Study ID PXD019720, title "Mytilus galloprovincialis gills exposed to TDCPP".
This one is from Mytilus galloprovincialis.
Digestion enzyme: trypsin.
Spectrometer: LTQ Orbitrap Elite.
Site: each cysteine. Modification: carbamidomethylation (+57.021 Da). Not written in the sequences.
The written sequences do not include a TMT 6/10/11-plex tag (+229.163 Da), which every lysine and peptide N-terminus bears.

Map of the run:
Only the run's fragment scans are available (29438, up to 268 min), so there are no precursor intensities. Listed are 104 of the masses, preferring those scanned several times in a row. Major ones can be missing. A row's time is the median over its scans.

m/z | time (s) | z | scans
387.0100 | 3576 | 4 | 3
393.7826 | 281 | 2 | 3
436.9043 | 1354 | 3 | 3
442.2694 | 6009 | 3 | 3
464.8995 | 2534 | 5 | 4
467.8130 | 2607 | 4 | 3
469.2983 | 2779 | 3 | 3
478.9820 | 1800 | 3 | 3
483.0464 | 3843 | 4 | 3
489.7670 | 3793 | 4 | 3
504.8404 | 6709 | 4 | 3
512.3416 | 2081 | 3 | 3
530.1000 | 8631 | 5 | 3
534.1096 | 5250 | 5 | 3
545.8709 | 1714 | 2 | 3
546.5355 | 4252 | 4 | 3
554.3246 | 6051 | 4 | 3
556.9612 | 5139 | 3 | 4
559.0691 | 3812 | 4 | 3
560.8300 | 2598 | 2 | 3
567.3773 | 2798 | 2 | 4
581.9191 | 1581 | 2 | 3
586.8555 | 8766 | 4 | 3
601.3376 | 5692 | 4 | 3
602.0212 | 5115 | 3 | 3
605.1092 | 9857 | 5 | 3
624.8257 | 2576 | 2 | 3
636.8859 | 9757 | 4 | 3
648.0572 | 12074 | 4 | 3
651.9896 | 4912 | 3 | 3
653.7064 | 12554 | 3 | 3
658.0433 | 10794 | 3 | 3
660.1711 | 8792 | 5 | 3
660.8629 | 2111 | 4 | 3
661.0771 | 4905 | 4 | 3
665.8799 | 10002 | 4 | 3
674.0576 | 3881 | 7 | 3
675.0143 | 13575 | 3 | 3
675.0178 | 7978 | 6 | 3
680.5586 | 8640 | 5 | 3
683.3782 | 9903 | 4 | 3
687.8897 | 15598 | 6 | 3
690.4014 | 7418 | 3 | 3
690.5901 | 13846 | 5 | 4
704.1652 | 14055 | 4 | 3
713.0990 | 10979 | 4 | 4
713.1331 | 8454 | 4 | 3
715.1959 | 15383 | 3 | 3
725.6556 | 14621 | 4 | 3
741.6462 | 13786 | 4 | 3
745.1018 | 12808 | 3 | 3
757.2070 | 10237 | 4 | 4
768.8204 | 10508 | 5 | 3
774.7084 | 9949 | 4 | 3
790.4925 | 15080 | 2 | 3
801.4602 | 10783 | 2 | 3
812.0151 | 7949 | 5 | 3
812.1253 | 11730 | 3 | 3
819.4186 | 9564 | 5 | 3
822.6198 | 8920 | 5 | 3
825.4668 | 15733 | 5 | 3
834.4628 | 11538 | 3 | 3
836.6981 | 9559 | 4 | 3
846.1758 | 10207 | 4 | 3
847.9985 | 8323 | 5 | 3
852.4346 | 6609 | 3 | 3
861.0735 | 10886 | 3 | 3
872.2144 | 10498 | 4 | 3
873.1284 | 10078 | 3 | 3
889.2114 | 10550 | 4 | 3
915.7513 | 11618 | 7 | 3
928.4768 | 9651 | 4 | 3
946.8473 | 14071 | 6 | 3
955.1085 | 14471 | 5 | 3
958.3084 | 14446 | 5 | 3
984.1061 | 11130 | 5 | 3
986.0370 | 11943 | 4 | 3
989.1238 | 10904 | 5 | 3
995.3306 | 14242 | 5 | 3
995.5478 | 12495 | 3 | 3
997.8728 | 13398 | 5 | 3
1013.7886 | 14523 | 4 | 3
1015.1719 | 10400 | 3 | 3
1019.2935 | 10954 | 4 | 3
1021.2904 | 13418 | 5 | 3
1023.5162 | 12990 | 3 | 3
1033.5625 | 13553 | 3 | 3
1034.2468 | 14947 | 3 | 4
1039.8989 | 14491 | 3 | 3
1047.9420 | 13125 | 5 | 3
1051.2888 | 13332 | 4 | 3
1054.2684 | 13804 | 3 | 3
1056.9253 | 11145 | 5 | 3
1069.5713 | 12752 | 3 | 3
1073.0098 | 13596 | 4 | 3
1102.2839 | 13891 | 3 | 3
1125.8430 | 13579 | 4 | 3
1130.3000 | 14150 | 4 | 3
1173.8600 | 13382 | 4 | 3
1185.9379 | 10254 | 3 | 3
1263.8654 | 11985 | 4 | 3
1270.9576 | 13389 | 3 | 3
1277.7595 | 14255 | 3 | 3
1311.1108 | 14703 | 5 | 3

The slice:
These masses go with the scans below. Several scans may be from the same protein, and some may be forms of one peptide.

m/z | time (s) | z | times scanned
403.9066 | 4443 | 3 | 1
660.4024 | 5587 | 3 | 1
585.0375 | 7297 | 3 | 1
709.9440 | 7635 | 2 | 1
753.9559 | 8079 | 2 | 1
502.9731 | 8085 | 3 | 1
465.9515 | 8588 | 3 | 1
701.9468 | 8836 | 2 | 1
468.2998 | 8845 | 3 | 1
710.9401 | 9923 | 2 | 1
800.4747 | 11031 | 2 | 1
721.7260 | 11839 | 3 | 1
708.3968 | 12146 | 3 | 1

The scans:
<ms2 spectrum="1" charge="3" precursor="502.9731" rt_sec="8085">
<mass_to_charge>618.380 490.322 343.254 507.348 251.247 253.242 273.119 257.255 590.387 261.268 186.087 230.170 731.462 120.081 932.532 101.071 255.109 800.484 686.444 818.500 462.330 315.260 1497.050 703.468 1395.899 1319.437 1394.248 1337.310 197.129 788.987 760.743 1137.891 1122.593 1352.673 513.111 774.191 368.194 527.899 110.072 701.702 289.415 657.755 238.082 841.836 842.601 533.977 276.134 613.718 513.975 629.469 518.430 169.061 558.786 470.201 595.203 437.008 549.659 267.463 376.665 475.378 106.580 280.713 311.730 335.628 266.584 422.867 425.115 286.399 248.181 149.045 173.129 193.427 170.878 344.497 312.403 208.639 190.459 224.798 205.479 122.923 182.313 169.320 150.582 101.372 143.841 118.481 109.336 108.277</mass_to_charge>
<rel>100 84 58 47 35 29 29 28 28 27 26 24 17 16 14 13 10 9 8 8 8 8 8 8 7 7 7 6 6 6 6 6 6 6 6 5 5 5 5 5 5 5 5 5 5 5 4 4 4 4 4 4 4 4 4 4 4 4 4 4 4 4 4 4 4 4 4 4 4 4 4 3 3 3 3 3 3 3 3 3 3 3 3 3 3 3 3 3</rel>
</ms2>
Peptide call: LFQLSNAAGK (strong, 90%)
From: Advillin (MGAL_10B091153, A0A8B6C281)
Peak identities: [(618.38, "b3"), (490.32, "b2"), (343.25, "b1"), (273.12, "int(SNA)"), (590.39, "a3"), (230.17, "whole tag"), (731.46, "b4"), (120.08, "imm(F)"), (932.53, "b6"), (101.07, "imm(Q)"), (255.11, "int(SNA-H2O)"), (800.48, "b5-H2O"), (818.50, "b5"), (462.33, "a2"), (315.26, "a1"), (703.47, "a4"), (208.64, "y2-NH3++")]

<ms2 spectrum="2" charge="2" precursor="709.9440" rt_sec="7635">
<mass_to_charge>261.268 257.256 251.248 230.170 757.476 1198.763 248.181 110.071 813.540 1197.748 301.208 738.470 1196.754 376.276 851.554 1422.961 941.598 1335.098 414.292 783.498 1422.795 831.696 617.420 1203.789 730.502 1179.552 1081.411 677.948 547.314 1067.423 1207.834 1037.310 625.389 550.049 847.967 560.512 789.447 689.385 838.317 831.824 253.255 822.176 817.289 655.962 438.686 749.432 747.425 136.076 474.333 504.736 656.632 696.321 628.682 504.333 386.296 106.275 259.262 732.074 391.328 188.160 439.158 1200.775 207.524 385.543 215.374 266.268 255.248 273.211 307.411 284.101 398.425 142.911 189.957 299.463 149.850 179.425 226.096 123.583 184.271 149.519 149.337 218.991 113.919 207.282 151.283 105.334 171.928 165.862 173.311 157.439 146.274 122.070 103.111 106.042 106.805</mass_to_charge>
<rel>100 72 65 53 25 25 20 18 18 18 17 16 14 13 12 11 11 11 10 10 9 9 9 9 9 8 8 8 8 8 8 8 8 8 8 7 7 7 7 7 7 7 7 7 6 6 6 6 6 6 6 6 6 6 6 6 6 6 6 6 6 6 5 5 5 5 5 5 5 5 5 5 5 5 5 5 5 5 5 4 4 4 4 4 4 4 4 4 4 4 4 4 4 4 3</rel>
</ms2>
Peptide call: ALQM[Oxidation]LIQK (strong, 90%)
From: VWFA domain-containing protein (MGAL_10B053114, A0A8B6EJF4)
Peak identities: [(230.17, "whole tag"), (813.54, "y5-CH4SO"), (301.21, "b1"), (738.47, "b5-CH4SO"), (376.28, "y1"), (851.55, "b6-CH4SO"), (941.60, "y6-CH4SO"), (414.29, "b2"), (617.42, "y3"), (730.50, "y4"), (677.95, "p-CH4SO++"), (625.39, "b4-CH4SO"), (689.39, "b4"), (504.33, "y2"), (386.30, "a2"), (273.21, "a1")]

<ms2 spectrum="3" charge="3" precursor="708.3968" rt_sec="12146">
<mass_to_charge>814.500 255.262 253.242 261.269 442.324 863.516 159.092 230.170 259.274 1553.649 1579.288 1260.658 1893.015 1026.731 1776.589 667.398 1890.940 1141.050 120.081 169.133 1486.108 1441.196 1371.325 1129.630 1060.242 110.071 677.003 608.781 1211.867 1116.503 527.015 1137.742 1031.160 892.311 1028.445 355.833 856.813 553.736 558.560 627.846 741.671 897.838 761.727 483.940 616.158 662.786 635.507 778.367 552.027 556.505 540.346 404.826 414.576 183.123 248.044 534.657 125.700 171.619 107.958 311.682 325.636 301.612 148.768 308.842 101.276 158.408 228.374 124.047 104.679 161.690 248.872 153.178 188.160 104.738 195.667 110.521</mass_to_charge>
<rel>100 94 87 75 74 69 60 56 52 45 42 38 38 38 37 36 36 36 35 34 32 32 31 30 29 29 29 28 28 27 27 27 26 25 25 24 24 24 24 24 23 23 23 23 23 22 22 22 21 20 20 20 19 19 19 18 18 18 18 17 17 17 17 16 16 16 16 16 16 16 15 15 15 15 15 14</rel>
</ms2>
Peptide call: IVPFAGWEMPVQYK (strong, 90%)
From: Aminomethyltransferase (MGAL_10B086367, A0A8B6FVJ7)
Peak identities: [(814.50, "b6"), (442.32, "b2"), (863.52, "y5"), (159.09, "imm(W)"), (230.17, "whole tag"), (1260.66, "b9"), (667.40, "y3"), (120.08, "imm(F)"), (1129.63, "b8")]

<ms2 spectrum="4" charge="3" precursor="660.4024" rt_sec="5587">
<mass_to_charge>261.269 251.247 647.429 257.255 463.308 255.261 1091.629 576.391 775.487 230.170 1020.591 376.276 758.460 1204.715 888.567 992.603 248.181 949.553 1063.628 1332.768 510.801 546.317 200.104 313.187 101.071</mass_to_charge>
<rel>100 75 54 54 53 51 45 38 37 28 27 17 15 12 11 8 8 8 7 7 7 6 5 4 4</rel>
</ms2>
Peptide call: KTCTAAIQAISK (very strong, 99%)
From: VWFA domain-containing protein (MGAL_10B053114, A0A8B6EJF4)
Peak identities: [(647.43, "y4"), (463.31, "y2"), (1091.63, "b6"), (576.39, "y3"), (775.49, "y5"), (230.17, "whole tag"), (1020.59, "b5"), (376.28, "y1"), (758.46, "y5-NH3"), (1204.72, "b7"), (888.57, "y6"), (992.60, "a5"), (949.55, "b4"), (1063.63, "a6"), (1332.77, "b8"), (510.80, "b5++"), (546.32, "b6++"), (200.10, "int(QA)"), (313.19, "int(AIQ)"), (101.07, "imm(Q)")]

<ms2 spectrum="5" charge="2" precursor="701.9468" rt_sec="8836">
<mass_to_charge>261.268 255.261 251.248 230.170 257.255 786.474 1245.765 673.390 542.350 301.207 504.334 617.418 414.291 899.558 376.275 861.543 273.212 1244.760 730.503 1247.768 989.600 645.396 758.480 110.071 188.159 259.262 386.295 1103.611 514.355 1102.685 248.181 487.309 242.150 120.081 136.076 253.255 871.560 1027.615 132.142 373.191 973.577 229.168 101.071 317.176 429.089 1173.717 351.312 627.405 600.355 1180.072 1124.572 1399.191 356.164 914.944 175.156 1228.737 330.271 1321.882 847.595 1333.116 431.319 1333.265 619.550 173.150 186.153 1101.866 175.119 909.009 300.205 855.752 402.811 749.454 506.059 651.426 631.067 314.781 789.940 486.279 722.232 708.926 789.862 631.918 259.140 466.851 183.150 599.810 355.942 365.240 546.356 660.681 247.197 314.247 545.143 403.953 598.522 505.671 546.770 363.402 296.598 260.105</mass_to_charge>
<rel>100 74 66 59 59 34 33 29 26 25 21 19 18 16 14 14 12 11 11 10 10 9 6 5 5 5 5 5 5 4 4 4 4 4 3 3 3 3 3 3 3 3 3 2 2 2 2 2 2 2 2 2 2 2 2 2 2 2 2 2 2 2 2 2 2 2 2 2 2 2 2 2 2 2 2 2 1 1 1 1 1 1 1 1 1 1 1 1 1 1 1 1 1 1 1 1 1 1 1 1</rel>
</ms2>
Relative to scan 2, this peptide measures about 15.99 Da lighter. Shared peaks include scan 2's b1, b2, y1, y2, y3 and y4. Shifted by that mass: that scan's b4 to 673.39.
Peptide call: ALQMLIQK (very strong, 99%)
From: VWFA domain-containing protein (MGAL_10B053114, A0A8B6EJF4)
Peak identities: [(230.17, "whole tag"), (786.47, "b5"), (673.39, "b4"), (542.35, "b3"), (301.21, "b1"), (504.33, "y2"), (617.42, "y3"), (414.29, "b2"), (899.56, "b6"), (376.28, "y1"), (861.54, "y5"), (273.21, "a1"), (730.50, "y4"), (989.60, "y6"), (645.40, "a4"), (758.48, "a5"), (386.30, "a2"), (514.36, "a3"), (1102.69, "y7"), (487.31, "y2-NH3"), (871.56, "a6"), (1027.62, "b7"), (373.19, "int(LQM)"), (101.07, "imm(Q)")]

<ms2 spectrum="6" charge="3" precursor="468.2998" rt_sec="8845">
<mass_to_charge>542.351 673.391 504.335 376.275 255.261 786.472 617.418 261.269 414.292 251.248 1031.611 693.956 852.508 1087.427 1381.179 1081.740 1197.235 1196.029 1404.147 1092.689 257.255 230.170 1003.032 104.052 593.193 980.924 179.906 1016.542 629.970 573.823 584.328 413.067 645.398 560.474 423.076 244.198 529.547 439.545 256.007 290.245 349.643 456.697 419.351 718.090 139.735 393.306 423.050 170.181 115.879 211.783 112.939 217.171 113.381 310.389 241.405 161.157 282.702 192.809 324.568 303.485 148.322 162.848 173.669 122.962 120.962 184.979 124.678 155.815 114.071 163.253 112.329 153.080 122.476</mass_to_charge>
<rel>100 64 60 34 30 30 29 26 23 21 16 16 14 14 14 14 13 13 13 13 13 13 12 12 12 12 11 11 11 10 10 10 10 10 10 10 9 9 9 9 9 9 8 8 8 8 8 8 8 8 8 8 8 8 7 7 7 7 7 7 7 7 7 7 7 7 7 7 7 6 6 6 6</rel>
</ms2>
The same neutral mass as scan 5, at another charge and at about the same time. The peaks in common include that scan's b2, b3, b4, b5, y1, y2 and y3.
Peptide call: ALQMLIQK (very strong, 98%)
From: VWFA domain-containing protein (MGAL_10B053114, A0A8B6EJF4)
Peak identities: [(542.35, "b3"), (673.39, "b4"), (504.34, "y2"), (376.28, "y1"), (786.47, "b5"), (617.42, "y3"), (414.29, "b2"), (230.17, "whole tag"), (104.05, "imm(M)"), (645.40, "a4")]

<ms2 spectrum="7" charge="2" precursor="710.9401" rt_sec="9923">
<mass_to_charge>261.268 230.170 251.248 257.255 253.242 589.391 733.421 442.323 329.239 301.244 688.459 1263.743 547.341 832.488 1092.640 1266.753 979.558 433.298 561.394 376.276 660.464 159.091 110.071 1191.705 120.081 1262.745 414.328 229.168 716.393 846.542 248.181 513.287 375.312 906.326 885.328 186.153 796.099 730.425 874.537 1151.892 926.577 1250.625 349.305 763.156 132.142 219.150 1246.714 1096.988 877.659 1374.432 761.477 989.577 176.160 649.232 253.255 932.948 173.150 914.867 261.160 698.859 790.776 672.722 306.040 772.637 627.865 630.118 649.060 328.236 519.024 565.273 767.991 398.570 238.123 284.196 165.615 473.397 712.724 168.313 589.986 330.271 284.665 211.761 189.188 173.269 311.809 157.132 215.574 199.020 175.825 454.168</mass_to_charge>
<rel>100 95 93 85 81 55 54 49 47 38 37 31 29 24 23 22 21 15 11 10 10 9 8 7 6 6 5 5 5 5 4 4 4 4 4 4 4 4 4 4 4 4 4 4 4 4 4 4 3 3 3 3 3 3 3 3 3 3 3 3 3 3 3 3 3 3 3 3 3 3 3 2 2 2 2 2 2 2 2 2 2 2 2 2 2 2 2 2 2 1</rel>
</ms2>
Peptide call: VLFVWNGK (very strong, 99%)
From: Advillin (MGAL_10B091153, A0A8B6C281)
Peak identities: [(230.17, "whole tag"), (589.39, "b3"), (733.42, "y4"), (442.32, "b2"), (329.24, "b1"), (301.24, "a1"), (688.46, "b4"), (547.34, "y3"), (832.49, "y5"), (1092.64, "y7"), (979.56, "y6"), (433.30, "y2"), (561.39, "a3"), (376.28, "y1"), (660.46, "a4"), (159.09, "imm(W)"), (120.08, "imm(F)"), (414.33, "a2"), (716.39, "y4-NH3"), (846.54, "a5"), (874.54, "b5")]

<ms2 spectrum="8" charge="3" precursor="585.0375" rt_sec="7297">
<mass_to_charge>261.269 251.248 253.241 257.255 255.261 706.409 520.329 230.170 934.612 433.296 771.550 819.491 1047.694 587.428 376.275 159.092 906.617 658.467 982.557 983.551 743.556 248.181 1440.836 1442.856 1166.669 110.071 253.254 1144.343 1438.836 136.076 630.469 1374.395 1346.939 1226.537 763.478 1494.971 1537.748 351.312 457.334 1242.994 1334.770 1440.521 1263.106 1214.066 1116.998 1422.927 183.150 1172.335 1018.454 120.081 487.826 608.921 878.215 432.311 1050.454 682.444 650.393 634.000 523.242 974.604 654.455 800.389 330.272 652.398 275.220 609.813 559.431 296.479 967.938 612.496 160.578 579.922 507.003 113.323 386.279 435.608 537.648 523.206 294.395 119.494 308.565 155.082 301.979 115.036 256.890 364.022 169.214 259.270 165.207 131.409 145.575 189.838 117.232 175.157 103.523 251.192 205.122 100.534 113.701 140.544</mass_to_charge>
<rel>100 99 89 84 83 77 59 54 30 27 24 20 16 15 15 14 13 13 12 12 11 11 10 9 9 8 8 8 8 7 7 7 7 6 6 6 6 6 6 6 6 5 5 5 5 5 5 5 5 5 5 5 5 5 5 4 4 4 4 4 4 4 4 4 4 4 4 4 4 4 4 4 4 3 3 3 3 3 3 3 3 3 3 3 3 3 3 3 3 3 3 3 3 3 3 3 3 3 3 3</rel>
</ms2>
Peptide call: KAIYIWSGK (very strong, 99%)
From: Advillin (MGAL_10B091153, A0A8B6C281)
Peak identities: [(706.41, "y4"), (520.33, "y3"), (230.17, "whole tag"), (934.61, "b4"), (433.30, "y2"), (771.55, "b3"), (819.49, "y5"), (1047.69, "b5"), (587.43, "b1"), (376.28, "y1"), (159.09, "imm(W)"), (906.62, "a4"), (658.47, "b2"), (982.56, "y6"), (743.56, "a3"), (1166.67, "y8"), (136.08, "imm(Y)"), (630.47, "a2"), (652.40, "b7-NH3++"), (559.43, "a1"), (386.28, "b3++")]

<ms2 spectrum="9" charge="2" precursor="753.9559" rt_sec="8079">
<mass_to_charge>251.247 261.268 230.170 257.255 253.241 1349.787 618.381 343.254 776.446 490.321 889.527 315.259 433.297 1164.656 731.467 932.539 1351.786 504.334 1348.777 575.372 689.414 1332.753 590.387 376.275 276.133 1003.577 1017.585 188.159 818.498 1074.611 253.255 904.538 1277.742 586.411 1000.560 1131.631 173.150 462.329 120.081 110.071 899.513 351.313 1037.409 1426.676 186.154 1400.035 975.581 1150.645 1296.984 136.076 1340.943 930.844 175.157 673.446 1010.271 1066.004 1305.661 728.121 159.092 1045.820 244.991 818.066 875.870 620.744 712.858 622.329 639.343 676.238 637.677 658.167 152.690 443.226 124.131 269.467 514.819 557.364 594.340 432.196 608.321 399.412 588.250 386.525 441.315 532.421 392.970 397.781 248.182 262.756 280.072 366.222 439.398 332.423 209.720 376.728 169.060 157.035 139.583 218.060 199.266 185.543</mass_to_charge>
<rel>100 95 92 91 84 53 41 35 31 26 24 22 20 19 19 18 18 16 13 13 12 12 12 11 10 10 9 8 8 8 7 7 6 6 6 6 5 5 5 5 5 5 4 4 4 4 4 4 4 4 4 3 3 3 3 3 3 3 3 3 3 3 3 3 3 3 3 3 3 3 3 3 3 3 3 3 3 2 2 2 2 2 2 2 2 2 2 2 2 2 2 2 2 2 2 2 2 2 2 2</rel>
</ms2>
Same neutral mass as scan 1, in a different charge state and at about the same time. The peaks in common include scan 1's b1, b2, b3, b4, b5 and b6.
Peptide call: LFQLSNAAGK (very strong, 99%)
From: Advillin (MGAL_10B091153, A0A8B6C281)
Peak identities: [(230.17, "whole tag"), (618.38, "b3"), (343.25, "b1"), (776.45, "y6"), (490.32, "b2"), (889.53, "y7"), (315.26, "a1"), (433.30, "y2"), (1164.66, "y9"), (731.47, "b4"), (932.54, "b6"), (504.33, "y3"), (575.37, "y4"), (689.41, "y5"), (590.39, "a3"), (376.28, "y1"), (1003.58, "b7"), (1017.59, "y8"), (818.50, "b5"), (1074.61, "b8"), (904.54, "a6"), (1000.56, "y8-NH3"), (1131.63, "b9"), (462.33, "a2"), (120.08, "imm(F)"), (975.58, "a7"), (443.23, "int(QLSN)"), (557.36, "y4-H2O")]

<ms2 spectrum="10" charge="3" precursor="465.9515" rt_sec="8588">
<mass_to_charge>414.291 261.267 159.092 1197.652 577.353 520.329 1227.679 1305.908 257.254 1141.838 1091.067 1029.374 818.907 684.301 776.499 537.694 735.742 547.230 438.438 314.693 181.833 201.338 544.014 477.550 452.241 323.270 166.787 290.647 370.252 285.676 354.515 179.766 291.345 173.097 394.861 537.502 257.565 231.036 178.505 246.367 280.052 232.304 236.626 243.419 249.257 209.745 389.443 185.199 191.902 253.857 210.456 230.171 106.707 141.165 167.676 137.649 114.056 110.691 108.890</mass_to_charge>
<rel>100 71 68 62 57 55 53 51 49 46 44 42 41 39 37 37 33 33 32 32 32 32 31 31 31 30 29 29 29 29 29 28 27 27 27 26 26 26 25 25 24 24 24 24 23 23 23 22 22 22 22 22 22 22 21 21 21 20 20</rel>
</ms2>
Relative to scan 8, the neutral mass is about 357.26 Da lighter. Recurring here: scan 8's y3. Moved by the same mass: that scan's b3 to 414.29 (b2 here), b4 to 577.35 (b3 here).
Peptide call: AIYIWSGK (moderate, 80%); or none of these (very weak, 20%)
From: Advillin (MGAL_10B091153, A0A8B6C281), if the peptide is right
Peak identities: [(414.29, "b2"), (159.09, "imm(W)"), (577.35, "b3"), (520.33, "y3"), (230.17, "whole tag")]

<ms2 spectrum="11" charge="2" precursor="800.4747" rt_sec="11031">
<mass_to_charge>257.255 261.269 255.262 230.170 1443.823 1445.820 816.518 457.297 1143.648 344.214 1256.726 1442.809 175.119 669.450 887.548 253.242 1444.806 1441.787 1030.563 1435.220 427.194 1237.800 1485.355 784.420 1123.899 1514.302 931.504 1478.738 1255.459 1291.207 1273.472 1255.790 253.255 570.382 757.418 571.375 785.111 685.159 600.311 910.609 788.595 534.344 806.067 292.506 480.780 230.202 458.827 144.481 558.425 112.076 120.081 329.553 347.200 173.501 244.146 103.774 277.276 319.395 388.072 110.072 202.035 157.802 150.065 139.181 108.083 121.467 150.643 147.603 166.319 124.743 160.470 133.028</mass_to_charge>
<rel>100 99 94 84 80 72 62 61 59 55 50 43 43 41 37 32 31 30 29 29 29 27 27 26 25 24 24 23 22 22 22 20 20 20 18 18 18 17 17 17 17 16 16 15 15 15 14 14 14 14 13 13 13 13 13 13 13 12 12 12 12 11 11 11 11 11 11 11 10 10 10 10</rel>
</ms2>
Peptide call: NIIVFAIGVGPDR (very strong, 99%)
From: VWFA domain-containing protein (MGAL_10B053114, A0A8B6EJF4)
Peak identities: [(230.17, "whole tag"), (816.52, "b5"), (457.30, "b2"), (1143.65, "y11"), (344.21, "b1"), (1256.73, "y12"), (175.12, "y1"), (669.45, "b4"), (887.55, "b6"), (1030.56, "y10"), (427.19, "y4-NH3"), (931.50, "y9"), (570.38, "b3"), (600.31, "y6"), (120.08, "imm(F)")]

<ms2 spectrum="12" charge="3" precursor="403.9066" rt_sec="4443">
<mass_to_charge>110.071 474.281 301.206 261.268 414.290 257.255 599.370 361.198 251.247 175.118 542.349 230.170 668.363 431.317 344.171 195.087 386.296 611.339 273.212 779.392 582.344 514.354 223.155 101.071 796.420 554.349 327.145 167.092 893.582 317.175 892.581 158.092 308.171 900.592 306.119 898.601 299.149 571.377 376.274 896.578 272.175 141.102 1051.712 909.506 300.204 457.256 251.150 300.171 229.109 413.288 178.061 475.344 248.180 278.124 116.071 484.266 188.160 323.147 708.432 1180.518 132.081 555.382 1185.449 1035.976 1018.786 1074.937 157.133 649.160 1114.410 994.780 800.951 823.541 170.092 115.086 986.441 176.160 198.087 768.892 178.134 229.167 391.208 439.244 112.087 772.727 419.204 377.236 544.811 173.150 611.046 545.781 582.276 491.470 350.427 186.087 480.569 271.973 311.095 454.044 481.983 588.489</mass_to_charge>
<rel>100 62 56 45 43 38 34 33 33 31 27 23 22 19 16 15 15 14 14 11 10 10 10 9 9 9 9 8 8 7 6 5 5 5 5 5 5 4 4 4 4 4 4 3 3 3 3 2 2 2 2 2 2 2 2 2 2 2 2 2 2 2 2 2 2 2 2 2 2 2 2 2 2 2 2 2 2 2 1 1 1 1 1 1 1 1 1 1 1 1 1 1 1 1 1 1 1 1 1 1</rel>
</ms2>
Peptide call: ALQGHIWR (very strong, 99%)
From: Enolase-phosphatase E1 (MGAL_10B007810, A0A8B6D901)
Peak identities: [(110.07, "imm(H)"), (474.28, "y3"), (301.21, "b1"), (414.29, "b2"), (599.37, "b4"), (361.20, "y2"), (175.12, "y1"), (542.35, "b3"), (230.17, "whole tag"), (668.36, "y5"), (344.17, "y2-NH3"), (195.09, "int(GH)"), (386.30, "a2"), (611.34, "y4"), (273.21, "a1"), (779.39, "y6-NH3"), (582.34, "b4-NH3"), (514.35, "a3"), (223.16, "int(HI-CO)"), (101.07, "imm(Q)"), (796.42, "y6"), (167.09, "int(GH-CO)"), (158.09, "y1-NH3"), (308.17, "int(GHI)"), (571.38, "a4"), (272.18, "int(IW-CO)"), (909.51, "y7"), (457.26, "y3-NH3"), (251.15, "int(HI)"), (300.17, "int(IW)"), (323.15, "int(QGH)"), (112.09, "imm(R-NH3)"), (186.09, "int(QG)")]

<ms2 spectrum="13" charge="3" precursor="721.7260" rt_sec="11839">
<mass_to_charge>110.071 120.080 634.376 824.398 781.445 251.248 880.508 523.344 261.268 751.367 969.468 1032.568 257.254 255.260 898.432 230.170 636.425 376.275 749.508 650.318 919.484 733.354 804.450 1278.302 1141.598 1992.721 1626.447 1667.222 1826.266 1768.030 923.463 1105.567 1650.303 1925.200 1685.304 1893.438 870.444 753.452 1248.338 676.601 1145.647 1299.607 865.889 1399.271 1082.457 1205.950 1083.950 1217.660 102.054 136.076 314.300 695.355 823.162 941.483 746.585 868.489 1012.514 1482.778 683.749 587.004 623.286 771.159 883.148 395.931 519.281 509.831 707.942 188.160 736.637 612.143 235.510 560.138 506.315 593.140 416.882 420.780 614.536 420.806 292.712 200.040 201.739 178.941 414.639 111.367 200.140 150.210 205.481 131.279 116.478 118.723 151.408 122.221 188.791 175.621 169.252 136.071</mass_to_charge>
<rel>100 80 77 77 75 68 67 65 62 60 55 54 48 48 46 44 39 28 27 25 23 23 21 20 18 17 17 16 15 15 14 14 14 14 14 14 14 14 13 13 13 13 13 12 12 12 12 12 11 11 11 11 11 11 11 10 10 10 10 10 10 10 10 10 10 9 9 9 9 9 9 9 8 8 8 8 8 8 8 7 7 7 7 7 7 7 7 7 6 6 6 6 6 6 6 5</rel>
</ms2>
Peptide call: TGMMTFATNTELLFK (very strong, 99%)
From: VWFA domain-containing protein (MGAL_10B053114, A0A8B6EJF4)
Peak identities: [(120.08, "imm(F)"), (523.34, "y2"), (751.37, "b5"), (969.47, "b7"), (898.43, "b6"), (230.17, "whole tag"), (636.43, "y3"), (376.28, "y1"), (749.51, "y4"), (650.32, "b4"), (733.35, "b5-H2O"), (870.44, "a6"), (102.05, "imm(E)"), (519.28, "b3"), (506.32, "y2-NH3")]

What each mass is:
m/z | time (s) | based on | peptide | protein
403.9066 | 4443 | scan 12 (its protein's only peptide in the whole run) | ALQGHIWR | Enolase-phosphatase E1 (A0A8B6D901) (rests on one peptide)
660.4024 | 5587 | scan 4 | KTCTAAIQAISK | VWFA domain-containing protein (A0A8B6EJF4)
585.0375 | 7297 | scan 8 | KAIYIWSGK | Advillin (A0A8B6C281)
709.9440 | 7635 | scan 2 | ALQM[Oxidation]LIQK | VWFA domain-containing protein (A0A8B6EJF4)
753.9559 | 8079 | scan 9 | LFQLSNAAGK | Advillin (A0A8B6C281)
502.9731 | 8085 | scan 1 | LFQLSNAAGK | Advillin (A0A8B6C281)
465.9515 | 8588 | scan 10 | AIYIWSGK (uncertain) | Advillin (A0A8B6C281), if the peptide is right
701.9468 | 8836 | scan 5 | ALQMLIQK | VWFA domain-containing protein (A0A8B6EJF4)
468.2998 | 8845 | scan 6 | ALQMLIQK | VWFA domain-containing protein (A0A8B6EJF4)
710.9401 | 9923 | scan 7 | VLFVWNGK | Advillin (A0A8B6C281)
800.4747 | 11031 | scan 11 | NIIVFAIGVGPDR | VWFA domain-containing protein (A0A8B6EJF4)
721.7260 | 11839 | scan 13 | TGMMTFATNTELLFK | VWFA domain-containing protein (A0A8B6EJF4)
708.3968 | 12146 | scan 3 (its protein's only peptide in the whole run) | IVPFAGWEMPVQYK | Aminomethyltransferase (A0A8B6FVJ7) (rests on one peptide)

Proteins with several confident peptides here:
- Scans 1, 7, 8 and 9: 3 peptides of Advillin (MGAL_10B091153, A0A8B6C281). These scans cover residues 176-183, 561-569 and 629-638 of its 794 residues. Scan 10 may belong here too.
- Scans 2, 4, 5, 6, 11 and 13: 4 peptides of VWFA domain-containing protein (MGAL_10B053114, A0A8B6EJF4). These scans cover residues 61-75, 158-170, 318-325 and 415-426 of its 432 residues.